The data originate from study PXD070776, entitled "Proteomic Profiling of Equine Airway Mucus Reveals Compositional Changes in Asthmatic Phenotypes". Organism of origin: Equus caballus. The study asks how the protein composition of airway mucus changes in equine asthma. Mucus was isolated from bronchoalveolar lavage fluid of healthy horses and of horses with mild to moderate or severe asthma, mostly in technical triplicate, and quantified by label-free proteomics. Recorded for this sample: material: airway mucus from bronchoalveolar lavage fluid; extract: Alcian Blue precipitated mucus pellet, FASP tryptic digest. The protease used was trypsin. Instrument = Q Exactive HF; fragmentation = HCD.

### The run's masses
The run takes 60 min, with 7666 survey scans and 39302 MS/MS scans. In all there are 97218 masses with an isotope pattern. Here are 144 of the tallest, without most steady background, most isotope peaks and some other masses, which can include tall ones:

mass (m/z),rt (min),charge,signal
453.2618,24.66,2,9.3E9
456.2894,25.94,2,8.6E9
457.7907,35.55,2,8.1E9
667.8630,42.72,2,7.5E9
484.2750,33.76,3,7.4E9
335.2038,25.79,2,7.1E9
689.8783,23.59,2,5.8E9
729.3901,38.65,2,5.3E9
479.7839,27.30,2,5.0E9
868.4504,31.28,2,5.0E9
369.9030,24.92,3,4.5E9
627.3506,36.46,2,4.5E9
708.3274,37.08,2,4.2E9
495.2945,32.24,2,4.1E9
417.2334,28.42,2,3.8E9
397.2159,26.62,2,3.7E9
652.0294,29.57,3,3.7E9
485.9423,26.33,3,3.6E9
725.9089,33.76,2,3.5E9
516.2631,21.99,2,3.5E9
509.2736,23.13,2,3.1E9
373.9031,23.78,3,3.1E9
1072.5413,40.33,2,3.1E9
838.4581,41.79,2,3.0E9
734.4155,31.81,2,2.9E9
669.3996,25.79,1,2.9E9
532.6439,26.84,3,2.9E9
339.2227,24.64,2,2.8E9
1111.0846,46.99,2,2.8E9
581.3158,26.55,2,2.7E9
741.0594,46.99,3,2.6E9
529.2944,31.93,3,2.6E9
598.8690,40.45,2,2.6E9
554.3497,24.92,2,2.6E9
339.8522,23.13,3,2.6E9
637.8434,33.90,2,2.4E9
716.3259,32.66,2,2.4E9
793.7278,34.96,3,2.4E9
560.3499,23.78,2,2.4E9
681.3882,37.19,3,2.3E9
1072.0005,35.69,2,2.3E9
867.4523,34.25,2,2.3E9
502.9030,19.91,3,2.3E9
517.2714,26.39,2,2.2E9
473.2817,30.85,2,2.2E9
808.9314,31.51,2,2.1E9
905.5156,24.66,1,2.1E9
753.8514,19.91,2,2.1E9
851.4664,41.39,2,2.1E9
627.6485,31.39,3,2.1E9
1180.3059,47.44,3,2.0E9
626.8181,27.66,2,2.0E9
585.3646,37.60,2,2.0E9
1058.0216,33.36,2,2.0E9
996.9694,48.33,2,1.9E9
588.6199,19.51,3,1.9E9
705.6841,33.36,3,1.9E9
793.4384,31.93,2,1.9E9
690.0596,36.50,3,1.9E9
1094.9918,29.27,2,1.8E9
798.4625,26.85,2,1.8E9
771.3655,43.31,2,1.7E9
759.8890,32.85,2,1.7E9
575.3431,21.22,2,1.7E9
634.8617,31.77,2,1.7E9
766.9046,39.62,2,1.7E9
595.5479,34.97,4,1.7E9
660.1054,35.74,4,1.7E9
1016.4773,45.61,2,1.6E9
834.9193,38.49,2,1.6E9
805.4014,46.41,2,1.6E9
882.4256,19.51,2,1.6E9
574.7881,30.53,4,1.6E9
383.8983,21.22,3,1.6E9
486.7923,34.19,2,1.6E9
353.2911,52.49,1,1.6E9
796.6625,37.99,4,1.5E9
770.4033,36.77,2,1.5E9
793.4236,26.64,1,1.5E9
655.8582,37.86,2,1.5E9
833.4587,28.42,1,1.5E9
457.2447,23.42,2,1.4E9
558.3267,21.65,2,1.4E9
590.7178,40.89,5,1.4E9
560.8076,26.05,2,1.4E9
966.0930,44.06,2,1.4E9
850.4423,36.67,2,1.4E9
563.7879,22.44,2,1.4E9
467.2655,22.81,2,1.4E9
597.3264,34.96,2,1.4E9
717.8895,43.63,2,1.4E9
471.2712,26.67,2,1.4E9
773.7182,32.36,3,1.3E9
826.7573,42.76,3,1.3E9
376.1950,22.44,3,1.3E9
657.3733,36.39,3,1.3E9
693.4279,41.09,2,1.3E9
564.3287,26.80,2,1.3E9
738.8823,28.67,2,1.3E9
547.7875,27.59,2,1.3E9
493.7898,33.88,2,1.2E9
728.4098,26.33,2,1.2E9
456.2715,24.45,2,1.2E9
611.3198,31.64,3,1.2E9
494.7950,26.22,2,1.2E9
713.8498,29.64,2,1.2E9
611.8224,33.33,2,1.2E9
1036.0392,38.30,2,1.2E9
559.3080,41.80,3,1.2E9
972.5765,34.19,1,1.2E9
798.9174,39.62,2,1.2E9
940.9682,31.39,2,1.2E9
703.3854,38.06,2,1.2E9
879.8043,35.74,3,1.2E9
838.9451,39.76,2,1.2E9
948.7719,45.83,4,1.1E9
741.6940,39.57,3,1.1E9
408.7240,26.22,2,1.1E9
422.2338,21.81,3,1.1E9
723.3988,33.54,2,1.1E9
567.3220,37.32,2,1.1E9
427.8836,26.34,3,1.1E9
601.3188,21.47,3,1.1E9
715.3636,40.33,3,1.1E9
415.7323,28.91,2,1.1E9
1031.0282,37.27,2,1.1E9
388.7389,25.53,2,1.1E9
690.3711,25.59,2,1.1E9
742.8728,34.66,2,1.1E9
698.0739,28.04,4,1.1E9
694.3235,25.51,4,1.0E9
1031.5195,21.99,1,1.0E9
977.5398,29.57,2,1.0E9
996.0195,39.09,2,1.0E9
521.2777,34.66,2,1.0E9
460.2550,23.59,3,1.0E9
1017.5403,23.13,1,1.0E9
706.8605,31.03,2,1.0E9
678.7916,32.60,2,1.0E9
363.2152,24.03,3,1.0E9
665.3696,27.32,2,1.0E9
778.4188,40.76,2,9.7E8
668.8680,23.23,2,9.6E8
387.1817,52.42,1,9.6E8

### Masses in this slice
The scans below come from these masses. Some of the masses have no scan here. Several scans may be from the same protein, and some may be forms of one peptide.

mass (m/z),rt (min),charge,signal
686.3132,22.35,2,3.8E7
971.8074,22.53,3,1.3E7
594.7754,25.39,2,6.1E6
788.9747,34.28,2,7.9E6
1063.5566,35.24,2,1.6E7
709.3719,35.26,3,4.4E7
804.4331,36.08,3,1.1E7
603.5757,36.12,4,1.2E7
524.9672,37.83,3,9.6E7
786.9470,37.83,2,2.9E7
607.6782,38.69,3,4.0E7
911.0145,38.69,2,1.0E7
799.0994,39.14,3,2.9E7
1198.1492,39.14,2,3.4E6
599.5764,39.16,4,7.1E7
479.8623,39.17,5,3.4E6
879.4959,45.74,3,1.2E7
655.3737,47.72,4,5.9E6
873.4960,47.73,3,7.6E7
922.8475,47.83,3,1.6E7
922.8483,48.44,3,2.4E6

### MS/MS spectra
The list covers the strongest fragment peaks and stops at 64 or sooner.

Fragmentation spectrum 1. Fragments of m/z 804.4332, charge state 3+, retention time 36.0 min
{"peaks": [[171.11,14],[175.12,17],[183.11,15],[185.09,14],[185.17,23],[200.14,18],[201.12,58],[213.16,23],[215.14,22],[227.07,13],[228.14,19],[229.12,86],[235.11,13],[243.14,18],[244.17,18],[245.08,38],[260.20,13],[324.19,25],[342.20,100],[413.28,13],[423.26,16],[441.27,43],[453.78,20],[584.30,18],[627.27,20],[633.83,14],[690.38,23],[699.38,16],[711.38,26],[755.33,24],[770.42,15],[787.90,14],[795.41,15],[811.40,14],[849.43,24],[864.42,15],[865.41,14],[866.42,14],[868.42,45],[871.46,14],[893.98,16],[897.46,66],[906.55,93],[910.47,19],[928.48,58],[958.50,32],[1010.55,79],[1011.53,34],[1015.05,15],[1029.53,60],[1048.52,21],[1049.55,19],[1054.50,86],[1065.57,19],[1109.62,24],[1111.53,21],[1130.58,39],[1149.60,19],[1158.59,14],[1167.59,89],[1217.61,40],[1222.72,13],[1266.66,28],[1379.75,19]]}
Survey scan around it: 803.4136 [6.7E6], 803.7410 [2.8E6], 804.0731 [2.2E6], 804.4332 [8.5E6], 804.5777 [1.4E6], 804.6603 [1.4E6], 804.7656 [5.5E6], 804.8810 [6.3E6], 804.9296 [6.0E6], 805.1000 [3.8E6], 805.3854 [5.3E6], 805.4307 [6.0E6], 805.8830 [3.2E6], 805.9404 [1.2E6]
Best match: IEGSSSHLVTFSM[+15.9949]LPLEIGLHK
Conf.: 0.90
Not ruled out: -
Ions assigned:
215.14 → a2
243.14 → b2
453.78 → y8²⁺
811.40 → b8
849.43 → b16-H2O²⁺
906.55 → y8
910.47 → b9
1149.60 → y21²⁺
1158.59 → b11
Probably mixed in: EDFSTTGTAYFEIK [z=2] - b2 245.08, y2 260.20, y5 699.38, y7 871.46, y8 928.48, y9 1029.53, y10 1130.58, y11 1217.61

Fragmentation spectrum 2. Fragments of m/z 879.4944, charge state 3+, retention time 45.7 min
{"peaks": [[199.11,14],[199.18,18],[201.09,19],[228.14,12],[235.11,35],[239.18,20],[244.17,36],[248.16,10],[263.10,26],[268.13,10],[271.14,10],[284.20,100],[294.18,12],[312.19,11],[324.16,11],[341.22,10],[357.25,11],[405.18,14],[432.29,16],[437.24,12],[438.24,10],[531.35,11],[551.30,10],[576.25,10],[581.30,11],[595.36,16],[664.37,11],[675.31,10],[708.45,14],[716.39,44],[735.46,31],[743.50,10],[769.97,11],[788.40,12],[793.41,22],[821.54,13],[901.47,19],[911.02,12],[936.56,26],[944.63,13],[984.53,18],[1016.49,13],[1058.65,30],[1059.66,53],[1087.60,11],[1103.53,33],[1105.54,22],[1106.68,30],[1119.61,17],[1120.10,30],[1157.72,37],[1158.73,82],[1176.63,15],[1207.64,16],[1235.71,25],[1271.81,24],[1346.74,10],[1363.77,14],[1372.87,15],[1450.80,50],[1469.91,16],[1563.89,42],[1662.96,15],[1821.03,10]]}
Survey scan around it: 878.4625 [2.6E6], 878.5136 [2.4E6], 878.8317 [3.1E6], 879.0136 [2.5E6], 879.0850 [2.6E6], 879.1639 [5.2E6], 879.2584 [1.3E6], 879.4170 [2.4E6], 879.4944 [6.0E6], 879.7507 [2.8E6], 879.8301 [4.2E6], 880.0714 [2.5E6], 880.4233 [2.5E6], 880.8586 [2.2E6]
Best match: GLLIGN[+0.9840]VM[+15.9949]SAVLSQEGIDILTHLPK picked at isotope +1
Conf.: 0.55
Not ruled out: GLLIGNVM[+15.9949]SAVLSQEGIDILTHLPK picked at isotope +2 [0.35]
Deamidation and a 13C precursor both add about 1 Da.
Ions assigned (first sequence):
244.17 → y2
284.20 → b3
357.25 → y3
405.18 → int(VM[+15.9949]SA)
595.36 → y5
708.45 → y6
821.54 → y7
911.02 → y17²⁺
936.56 → y8
984.53 → y18²⁺
1120.10 → y21²⁺
1176.63 → y22²⁺
1235.71 → y11
1346.74 → y12-NH3
1363.77 → y12
1450.80 → y13
1563.89 → y14
1662.96 → y15
1821.03 → y17

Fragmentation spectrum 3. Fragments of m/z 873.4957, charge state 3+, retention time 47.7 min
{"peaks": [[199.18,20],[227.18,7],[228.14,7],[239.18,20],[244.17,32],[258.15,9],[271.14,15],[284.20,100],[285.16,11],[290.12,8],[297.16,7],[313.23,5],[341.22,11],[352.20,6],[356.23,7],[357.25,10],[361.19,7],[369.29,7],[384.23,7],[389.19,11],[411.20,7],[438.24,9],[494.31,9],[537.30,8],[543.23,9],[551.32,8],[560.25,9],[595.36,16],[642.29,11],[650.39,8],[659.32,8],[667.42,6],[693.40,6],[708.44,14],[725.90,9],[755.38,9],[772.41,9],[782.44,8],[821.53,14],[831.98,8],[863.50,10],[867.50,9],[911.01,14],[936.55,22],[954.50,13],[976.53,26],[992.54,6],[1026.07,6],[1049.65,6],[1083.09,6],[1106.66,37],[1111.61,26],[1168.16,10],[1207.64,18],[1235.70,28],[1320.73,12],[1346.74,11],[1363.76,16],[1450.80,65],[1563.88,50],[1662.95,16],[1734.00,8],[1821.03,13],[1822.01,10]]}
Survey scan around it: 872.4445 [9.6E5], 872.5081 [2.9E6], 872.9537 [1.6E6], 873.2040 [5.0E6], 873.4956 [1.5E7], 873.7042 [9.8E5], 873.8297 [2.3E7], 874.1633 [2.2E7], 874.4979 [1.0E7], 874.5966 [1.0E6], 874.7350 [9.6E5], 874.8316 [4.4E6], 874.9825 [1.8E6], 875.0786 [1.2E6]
Best match: GLLIGNVMSAVLSQEGIDILTHLPK
Conf.: 0.99
Not ruled out: -
Ions assigned:
199.18 → int(LL-CO)
227.18 → int(LL)
244.17 → y2
258.15 → int(SAV)
271.14 → int(GNV)
284.20 → b3
285.16 → int(IGN)
290.12 → int(MSA)
352.20 → int(LTH)
357.25 → y3
384.23 → int(IGNV)
389.19 → int(VMSA)
494.31 → y4
551.32 → b6-NH3
595.36 → y5
650.39 → b7-NH3
667.42 → b7
708.44 → y6
725.90 → y13²⁺
782.44 → y14²⁺
821.53 → y7
831.98 → y15²⁺
867.50 → y16²⁺
911.01 → y17²⁺
936.55 → y8
976.53 → y18²⁺
1026.07 → y19²⁺
1049.65 → y9
1083.09 → y20²⁺
1106.66 → y10
1111.61 → y21²⁺
1168.16 → y22²⁺
1235.70 → y11
1346.74 → y12-NH3
1363.76 → y12
1450.80 → y13
1563.88 → y14
1662.95 → y15
1734.00 → y16
1821.03 → y17

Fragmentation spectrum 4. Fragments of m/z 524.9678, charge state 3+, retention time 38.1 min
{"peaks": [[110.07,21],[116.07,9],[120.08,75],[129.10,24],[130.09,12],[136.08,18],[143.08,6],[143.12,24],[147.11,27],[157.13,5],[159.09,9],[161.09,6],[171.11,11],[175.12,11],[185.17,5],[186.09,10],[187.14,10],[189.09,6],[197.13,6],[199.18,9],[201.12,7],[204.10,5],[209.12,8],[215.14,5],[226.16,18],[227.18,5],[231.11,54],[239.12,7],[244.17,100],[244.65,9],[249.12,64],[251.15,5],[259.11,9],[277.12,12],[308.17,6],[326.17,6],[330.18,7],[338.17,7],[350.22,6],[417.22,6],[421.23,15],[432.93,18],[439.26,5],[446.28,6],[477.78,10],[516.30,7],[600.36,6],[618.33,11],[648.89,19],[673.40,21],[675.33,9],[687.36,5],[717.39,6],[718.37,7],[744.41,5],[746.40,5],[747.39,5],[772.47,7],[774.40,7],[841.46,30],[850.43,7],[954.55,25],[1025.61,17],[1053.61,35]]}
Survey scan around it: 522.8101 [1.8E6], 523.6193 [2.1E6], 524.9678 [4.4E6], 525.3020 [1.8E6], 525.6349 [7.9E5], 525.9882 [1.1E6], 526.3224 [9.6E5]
Best match: EFPYRVPLDLVPK
Conf.: 0.90
Not ruled out: -
Ions assigned:
120.08 → imm F
129.10 → y1-H2O
130.09 → y1-NH3
136.08 → imm Y
147.11 → y1
226.16 → y2-H2O
244.17 → y2
249.12 → a2
259.11 → b2-H2O
277.12 → b2
326.17 → int(PLD)
338.17 → b5-H2O²⁺
417.22 → int(PYR)
432.93 → y11³⁺
439.26 → int(PLDL)
516.30 → int(PYRV)
600.36 → y10²⁺
648.89 → y11²⁺
675.33 → b5-H2O
774.40 → b6-H2O

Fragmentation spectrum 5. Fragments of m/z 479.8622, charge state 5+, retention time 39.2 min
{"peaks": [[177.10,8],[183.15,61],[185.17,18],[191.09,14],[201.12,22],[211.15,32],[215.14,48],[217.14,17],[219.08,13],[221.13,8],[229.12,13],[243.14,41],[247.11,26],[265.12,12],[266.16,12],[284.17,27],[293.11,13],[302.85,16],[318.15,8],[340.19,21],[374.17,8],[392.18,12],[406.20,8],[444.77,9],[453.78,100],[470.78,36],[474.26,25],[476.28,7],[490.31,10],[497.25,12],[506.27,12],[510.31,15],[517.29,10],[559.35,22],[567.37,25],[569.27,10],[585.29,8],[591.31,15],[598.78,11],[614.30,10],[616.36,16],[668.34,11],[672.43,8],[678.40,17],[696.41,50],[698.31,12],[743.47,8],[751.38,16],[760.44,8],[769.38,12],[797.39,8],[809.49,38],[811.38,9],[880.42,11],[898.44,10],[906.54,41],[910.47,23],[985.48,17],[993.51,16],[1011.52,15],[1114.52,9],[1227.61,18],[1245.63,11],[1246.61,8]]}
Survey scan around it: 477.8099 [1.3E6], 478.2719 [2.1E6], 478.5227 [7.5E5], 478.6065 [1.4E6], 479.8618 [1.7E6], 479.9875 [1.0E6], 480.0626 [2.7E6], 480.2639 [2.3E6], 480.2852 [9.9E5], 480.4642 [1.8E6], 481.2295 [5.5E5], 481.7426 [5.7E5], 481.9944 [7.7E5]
Relative to scan 1, this peptide measures about 16.00 Da lighter. Recurring here: that scan's b2, b9, y8 and y8²⁺.
Best match: IEGSSSHLVTFSMLPLEIGLHK
Conf.: 0.99
Not ruled out: -
Ions assigned:
183.15 → int(LP-CO)
191.09 → int(SM-CO)
201.12 → int(VT)
211.15 → int(LP)
215.14 → a2
219.08 → int(SM)
243.14 → b2
266.16 → y2-H2O
284.17 → y2
302.85 → y8³⁺
340.19 → y6-NH3²⁺
406.20 → b8²⁺
444.77 → y8-H2O²⁺
453.78 → y8²⁺
497.25 → b10-H2O²⁺
506.27 → b10²⁺
510.31 → y9²⁺
567.37 → y5
614.30 → b12-H2O²⁺
678.40 → y6-H2O
696.41 → y6
698.31 → b7
809.49 → y7
906.54 → y8
910.47 → b9
993.51 → b10-H2O
1011.52 → b10
1227.61 → b12-H2O
1245.63 → b12

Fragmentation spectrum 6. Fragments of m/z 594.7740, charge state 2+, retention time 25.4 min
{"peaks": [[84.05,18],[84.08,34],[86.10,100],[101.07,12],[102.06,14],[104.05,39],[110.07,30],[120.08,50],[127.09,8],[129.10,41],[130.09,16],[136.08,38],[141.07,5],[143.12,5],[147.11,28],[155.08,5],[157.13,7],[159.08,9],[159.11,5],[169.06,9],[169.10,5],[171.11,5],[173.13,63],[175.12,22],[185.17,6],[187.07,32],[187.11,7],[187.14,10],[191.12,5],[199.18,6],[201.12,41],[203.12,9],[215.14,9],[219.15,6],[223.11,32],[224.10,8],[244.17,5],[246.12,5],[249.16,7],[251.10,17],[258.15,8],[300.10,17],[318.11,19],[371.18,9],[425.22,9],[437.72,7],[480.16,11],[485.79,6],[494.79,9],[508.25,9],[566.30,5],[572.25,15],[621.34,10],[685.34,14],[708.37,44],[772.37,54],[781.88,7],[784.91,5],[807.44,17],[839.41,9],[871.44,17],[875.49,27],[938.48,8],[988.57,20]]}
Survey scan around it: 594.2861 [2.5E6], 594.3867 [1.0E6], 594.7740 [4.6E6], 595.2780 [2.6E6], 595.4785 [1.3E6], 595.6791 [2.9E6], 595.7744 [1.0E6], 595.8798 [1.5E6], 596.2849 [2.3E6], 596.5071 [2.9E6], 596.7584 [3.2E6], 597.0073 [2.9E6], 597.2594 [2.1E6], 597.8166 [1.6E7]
Best match: EGMVSIM[+15.9949]SYR
Conf.: 0.99
Not ruled out: -
Ions assigned:
84.05 → imm E-H2O
86.10 → imm L/I
102.06 → a1
104.05 → imm M
136.08 → imm Y
159.08 → a2
169.06 → b2-H2O
175.12 → y1
187.07 → b2
300.10 → b3-H2O
318.11 → b3
425.22 → y3
508.25 → y4-CH4SO
572.25 → y4
621.34 → y5-CH4SO
685.34 → y5
708.37 → y6-CH4SO
772.37 → y6
807.44 → y7-CH4SO
871.44 → y7
938.48 → y8-CH4SO

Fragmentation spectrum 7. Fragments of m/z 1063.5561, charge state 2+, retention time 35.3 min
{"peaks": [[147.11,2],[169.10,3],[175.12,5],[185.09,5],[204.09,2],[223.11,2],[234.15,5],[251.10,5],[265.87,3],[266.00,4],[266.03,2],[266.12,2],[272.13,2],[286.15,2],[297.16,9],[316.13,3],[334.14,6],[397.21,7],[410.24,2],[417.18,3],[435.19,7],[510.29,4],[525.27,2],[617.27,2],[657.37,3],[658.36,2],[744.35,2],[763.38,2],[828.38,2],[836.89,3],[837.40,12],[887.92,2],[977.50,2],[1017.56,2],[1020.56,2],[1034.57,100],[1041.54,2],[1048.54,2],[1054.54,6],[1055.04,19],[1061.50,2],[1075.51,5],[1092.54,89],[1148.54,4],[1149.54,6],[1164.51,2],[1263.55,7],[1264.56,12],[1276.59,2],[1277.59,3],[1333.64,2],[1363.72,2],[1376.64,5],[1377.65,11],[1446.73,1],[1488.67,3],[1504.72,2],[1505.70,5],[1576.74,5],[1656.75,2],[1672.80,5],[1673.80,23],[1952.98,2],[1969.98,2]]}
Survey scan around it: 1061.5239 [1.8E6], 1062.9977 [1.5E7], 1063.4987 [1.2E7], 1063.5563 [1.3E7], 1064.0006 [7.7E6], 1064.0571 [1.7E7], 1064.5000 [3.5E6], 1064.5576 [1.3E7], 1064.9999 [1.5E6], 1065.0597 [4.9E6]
Best match: RESYAGVTLDPSGIYGVVSR
Conf.: 0.90
Not ruled out: -
Ions assigned:
175.12 → y1
185.09 → int(PS)
223.11 → int(SY-CO)
251.10 → int(SY)
286.15 → b2
763.38 → b7
977.50 → b9
1034.57 → y10
1054.54 → precursor-H2O²⁺
1055.04 → precursor-NH3²⁺
1075.51 → b10-NH3
1092.54 → b10
1333.64 → b13
1363.72 → y13
1446.73 → b14
1952.98 → y19-NH3
1969.98 → y19

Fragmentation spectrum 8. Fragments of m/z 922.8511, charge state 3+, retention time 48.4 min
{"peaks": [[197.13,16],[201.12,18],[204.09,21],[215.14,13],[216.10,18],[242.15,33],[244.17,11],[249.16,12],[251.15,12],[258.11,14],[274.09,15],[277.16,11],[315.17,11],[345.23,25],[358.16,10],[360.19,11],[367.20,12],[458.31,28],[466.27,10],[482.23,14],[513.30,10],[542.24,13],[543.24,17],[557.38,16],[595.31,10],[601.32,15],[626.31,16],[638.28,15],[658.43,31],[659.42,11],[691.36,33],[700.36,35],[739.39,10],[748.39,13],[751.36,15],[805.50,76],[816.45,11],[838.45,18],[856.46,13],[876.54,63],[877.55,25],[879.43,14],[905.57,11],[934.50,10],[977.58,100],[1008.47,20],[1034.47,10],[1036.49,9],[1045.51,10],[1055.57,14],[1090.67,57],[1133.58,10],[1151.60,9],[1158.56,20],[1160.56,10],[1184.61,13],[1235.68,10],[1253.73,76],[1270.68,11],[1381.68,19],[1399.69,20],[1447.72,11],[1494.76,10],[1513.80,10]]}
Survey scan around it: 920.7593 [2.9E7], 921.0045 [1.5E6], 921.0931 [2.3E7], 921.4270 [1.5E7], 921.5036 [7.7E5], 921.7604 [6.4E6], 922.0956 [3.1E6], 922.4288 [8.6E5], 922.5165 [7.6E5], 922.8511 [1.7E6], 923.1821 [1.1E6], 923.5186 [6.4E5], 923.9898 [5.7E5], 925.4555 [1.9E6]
Best match: LQGTLLTEAQENTLYLTAFTVIGIR picked at isotope +1
Conf.: 0.98
Not ruled out: -
Ions assigned:
197.13 → int(TL-H2O)
201.12 → int(TV)
215.14 → int(TL)
216.10 → int(NT)
242.15 → b2
249.16 → int(LY-CO)
258.11 → int(QE)
277.16 → int(LY)
345.23 → y3
458.31 → y4
513.30 → b5
557.38 → y5
658.43 → y6
805.50 → y7
838.45 → b8-H2O
856.46 → b8
876.54 → y8
977.58 → y9
1055.57 → b10
1090.67 → y10
1184.61 → b11
1253.73 → y11
1381.68 → b13-H2O
1399.69 → b13
1494.76 → b14-H2O

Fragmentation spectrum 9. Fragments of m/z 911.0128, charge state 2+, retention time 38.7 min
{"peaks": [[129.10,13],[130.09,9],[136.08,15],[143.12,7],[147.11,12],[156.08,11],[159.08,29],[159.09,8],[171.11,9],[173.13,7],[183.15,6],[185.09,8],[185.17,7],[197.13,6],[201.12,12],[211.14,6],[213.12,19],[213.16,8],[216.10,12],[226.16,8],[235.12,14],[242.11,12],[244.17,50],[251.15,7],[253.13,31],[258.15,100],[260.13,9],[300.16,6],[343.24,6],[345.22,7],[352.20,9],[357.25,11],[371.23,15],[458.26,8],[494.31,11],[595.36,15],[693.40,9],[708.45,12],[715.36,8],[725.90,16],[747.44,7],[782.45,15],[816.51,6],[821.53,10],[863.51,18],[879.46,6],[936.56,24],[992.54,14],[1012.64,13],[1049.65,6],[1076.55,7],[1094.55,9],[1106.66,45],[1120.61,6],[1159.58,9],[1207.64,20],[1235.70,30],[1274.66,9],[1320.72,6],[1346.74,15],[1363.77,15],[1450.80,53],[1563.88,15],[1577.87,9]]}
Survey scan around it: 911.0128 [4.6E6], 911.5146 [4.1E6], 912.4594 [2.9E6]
Relative to scan 3, the neutral mass is about 797.45 Da lighter. The peaks in common include scan 3's y9, y10, y11, y12, y13, y13²⁺, y14 and y14²⁺.
Best match: SAVLSQEGIDILTHLPK
Conf.: 0.99
Not ruled out: -
Ions assigned:
129.10 → y1-H2O
130.09 → y1-NH3
143.12 → int(AV-CO)
147.11 → y1
159.08 → b2
171.11 → int(AV)
173.13 → int(LS-CO)
183.15 → int(LP-CO)
185.17 → int(VL-CO)
201.12 → int(LS)
211.14 → int(LP)
213.16 → int(VL)
216.10 → int(SQ)
226.16 → y2-H2O
244.17 → y2
251.15 → int(HL)
258.15 → b3
300.16 → int(EGI)
343.24 → a4
352.20 → int(LTH)
357.25 → y3
371.23 → b4
458.26 → b5
494.31 → y4
595.36 → y5
708.45 → y6
715.36 → b7
725.90 → y13²⁺
782.45 → y14²⁺
821.53 → y7
936.56 → y8
1049.65 → y9
1106.66 → y10
1235.70 → y11
1346.74 → y12-NH3
1363.77 → y12
1450.80 → y13
1563.88 → y14
1577.87 → b15

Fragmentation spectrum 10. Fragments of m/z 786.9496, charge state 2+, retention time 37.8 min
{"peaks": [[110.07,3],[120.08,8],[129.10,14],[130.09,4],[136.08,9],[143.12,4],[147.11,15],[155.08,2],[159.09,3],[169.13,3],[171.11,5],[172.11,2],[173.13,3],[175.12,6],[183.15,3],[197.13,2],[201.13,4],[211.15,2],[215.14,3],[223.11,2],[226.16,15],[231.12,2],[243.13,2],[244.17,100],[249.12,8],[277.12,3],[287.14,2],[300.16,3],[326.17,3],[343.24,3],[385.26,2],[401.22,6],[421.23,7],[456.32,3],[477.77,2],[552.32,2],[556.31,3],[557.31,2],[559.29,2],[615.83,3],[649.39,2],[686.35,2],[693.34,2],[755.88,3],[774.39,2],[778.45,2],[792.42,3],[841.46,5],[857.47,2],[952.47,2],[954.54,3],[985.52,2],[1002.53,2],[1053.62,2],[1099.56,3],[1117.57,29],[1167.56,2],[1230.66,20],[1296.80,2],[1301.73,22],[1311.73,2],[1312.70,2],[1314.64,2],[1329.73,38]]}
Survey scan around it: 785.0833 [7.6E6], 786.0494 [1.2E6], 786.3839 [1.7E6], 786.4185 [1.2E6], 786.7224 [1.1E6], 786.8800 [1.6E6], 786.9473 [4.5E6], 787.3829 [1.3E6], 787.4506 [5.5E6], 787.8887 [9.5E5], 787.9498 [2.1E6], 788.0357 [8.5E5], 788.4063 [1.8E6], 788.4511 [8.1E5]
The same neutral mass as scan 4, at another charge and at about the same time. Shared peaks include scan 4's b2, y1 and y2.
Best match: EFPYRVPLDLVPK
Conf.: 0.99
Not ruled out: -
Ions assigned:
120.08 → imm F
129.10 → y1-H2O
130.09 → y1-NH3
136.08 → imm Y
147.11 → y1
169.13 → int(VP-CO)
183.15 → int(PL-CO)
197.13 → int(VP)
211.15 → int(PL)
226.16 → y2-H2O
244.17 → y2
249.12 → a2
277.12 → b2
326.17 → int(PLD)
343.24 → y3
456.32 → y4
559.29 → b9²⁺
615.83 → b10²⁺
693.34 → b5
774.39 → b6-H2O
985.52 → b8-NH3
1099.56 → b9-H2O
1117.57 → b9
1230.66 → b10
1301.73 → a11
1312.70 → b11-NH3
1329.73 → b11

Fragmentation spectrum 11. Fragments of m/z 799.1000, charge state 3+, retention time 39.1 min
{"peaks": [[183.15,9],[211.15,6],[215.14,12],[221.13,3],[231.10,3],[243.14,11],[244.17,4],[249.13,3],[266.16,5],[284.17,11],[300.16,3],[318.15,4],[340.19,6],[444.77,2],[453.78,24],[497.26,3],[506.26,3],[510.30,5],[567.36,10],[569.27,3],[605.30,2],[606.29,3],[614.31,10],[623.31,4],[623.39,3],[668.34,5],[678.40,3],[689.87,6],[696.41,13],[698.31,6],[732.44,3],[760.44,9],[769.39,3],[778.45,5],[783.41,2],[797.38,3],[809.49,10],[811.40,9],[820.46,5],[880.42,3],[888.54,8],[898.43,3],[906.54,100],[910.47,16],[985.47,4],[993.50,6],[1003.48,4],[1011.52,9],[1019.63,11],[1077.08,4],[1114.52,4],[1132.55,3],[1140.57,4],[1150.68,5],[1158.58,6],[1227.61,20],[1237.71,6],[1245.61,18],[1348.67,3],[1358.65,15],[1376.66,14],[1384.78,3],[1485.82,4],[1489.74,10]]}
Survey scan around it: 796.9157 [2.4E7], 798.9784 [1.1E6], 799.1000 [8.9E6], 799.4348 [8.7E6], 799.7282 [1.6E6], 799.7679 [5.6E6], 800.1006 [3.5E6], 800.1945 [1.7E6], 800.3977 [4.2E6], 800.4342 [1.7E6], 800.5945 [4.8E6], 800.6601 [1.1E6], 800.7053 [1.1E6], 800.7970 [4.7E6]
Same neutral mass as scan 5, in a different charge state and at about the same time. Recurring here: that scan's b10²⁺, b12, y2, y5, y6, y7, y8 and y8²⁺.
Best match: IEGSSSHLVTFSMLPLEIGLHK
Conf.: 0.99
Not ruled out: -
Ions assigned:
183.15 → int(LP-CO)
211.15 → int(LP)
215.14 → a2
221.13 → int(TF-CO)
243.14 → b2
249.13 → int(TF)
266.16 → y2-H2O
284.17 → y2
300.16 → b3
340.19 → y6-NH3²⁺
444.77 → y8-H2O²⁺
453.78 → y8²⁺
497.26 → b10-H2O²⁺
506.26 → b10²⁺
567.36 → y5
614.31 → b12-H2O²⁺
623.31 → b12²⁺
678.40 → y6-H2O
696.41 → y6
698.31 → b7
783.41 → a8
809.49 → y7
811.40 → b8
888.54 → y8-H2O
906.54 → y8
910.47 → b9
993.50 → b10-H2O
1011.52 → b10
1019.63 → y9
1077.08 → y20²⁺
1140.57 → b11-H2O
1150.68 → y10
1158.58 → b11
1227.61 → b12-H2O
1237.71 → y11
1245.61 → b12
1358.65 → b13-H2O
1376.66 → b13
1384.78 → y12
1485.82 → y13
1489.74 → b14

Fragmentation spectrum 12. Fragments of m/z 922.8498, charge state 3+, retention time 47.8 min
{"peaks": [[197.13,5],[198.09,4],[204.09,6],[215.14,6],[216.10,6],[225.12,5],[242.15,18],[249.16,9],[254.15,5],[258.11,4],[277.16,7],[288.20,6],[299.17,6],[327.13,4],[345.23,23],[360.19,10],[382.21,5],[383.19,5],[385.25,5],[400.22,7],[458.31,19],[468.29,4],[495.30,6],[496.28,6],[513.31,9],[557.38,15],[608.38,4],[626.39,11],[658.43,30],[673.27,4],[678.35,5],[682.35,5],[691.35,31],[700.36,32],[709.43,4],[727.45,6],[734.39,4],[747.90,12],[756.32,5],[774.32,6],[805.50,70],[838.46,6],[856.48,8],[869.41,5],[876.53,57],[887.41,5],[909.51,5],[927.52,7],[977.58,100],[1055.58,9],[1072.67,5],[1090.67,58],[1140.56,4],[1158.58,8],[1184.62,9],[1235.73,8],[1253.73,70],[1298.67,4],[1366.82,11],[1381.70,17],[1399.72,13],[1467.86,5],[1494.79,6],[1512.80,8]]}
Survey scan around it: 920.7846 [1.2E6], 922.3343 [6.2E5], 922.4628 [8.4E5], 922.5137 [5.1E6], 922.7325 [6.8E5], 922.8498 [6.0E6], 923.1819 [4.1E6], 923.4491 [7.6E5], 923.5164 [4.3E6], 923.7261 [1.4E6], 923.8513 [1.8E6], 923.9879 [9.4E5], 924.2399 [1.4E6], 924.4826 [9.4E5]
Best match: LQGTLLTEAQENTLYLTAFTVIGIR picked at isotope +1
Conf.: 0.99
Not ruled out: -
Ions assigned:
197.13 → int(TL-H2O)
198.09 → int(NT-H2O)
215.14 → int(TL)
216.10 → int(NT)
225.12 → b2-NH3
242.15 → b2
249.16 → int(LY-CO)
258.11 → int(QE)
277.16 → int(LY)
288.20 → y2
299.17 → b3
345.23 → y3
382.21 → b4-H2O
383.19 → b4-NH3
385.25 → int(GTLL)
400.22 → b4
458.31 → y4
495.30 → b5-H2O
496.28 → b5-NH3
513.31 → b5
557.38 → y5
608.38 → b6-H2O
626.39 → b6
658.43 → y6
709.43 → b7-H2O
805.50 → y7
856.48 → b8
876.53 → y8
909.51 → b9-H2O
927.52 → b9
977.58 → y9
1055.58 → b10
1090.67 → y10
1184.62 → b11
1235.73 → y11-H2O
1253.73 → y11
1298.67 → b12
1366.82 → y12
1381.70 → b13-H2O
1399.72 → b13
1467.86 → y13
1494.79 → b14-H2O
1512.80 → b14

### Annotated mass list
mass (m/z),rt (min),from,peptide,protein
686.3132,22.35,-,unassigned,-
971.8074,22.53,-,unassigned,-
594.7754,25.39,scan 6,EGMVSIM[+15.9949]SYR,Complement C5 (A0A9L0RMF3)
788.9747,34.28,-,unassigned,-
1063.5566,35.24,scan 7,RESYAGVTLDPSGIYGVVSR,Complement C5 (A0A9L0RMF3)
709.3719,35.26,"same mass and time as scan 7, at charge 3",RESYAGVTLDPSGIYGVVSR,Complement C5 (A0A9L0RMF3)
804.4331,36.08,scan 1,IEGSSSHLVTFSM[+15.9949]LPLEIGLHK,Complement C5 (A0A9L0RMF3)
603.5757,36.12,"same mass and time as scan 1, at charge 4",IEGSSSHLVTFSM[+15.9949]LPLEIGLHK,Complement C5 (A0A9L0RMF3)
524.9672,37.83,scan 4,EFPYRVPLDLVPK,Complement C5 (A0A9L0RMF3)
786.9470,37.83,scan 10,EFPYRVPLDLVPK,Complement C5 (A0A9L0RMF3)
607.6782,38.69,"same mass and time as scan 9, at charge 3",SAVLSQEGIDILTHLPK,Complement C5 (A0A9L0RMF3)
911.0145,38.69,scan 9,SAVLSQEGIDILTHLPK,Complement C5 (A0A9L0RMF3)
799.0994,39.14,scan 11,IEGSSSHLVTFSMLPLEIGLHK,Complement C5 (A0A9L0RMF3)
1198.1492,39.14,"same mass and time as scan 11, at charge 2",IEGSSSHLVTFSMLPLEIGLHK,Complement C5 (A0A9L0RMF3)
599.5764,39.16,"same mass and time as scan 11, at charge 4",IEGSSSHLVTFSMLPLEIGLHK,Complement C5 (A0A9L0RMF3)
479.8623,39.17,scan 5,IEGSSSHLVTFSMLPLEIGLHK,Complement C5 (A0A9L0RMF3)
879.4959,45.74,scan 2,GLLIGN[+0.9840]VM[+15.9949]SAVLSQEGIDILTHLPK picked at isotope +1 (uncertain),Complement C5 (A0A9L0RMF3)
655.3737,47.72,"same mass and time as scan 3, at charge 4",GLLIGNVMSAVLSQEGIDILTHLPK,Complement C5 (A0A9L0RMF3)
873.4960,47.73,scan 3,GLLIGNVMSAVLSQEGIDILTHLPK,Complement C5 (A0A9L0RMF3)
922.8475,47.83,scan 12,LQGTLLTEAQENTLYLTAFTVIGIR picked at isotope +1,Complement C5 (A0A9L0RMF3)
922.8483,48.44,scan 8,LQGTLLTEAQENTLYLTAFTVIGIR picked at isotope +1,Complement C5 (A0A9L0RMF3)

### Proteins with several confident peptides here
- Scans 1, 2, 3, 4, 5, 6, 7, 8, 9, 10, 11 and 12: 7 peptides of Complement C5 (C5, A0A9L0RMF3). These scans cover residues 888-909, 936-955, 958-970, 981-1005, 1051-1060 and 1129-1153 of its 1679 residues.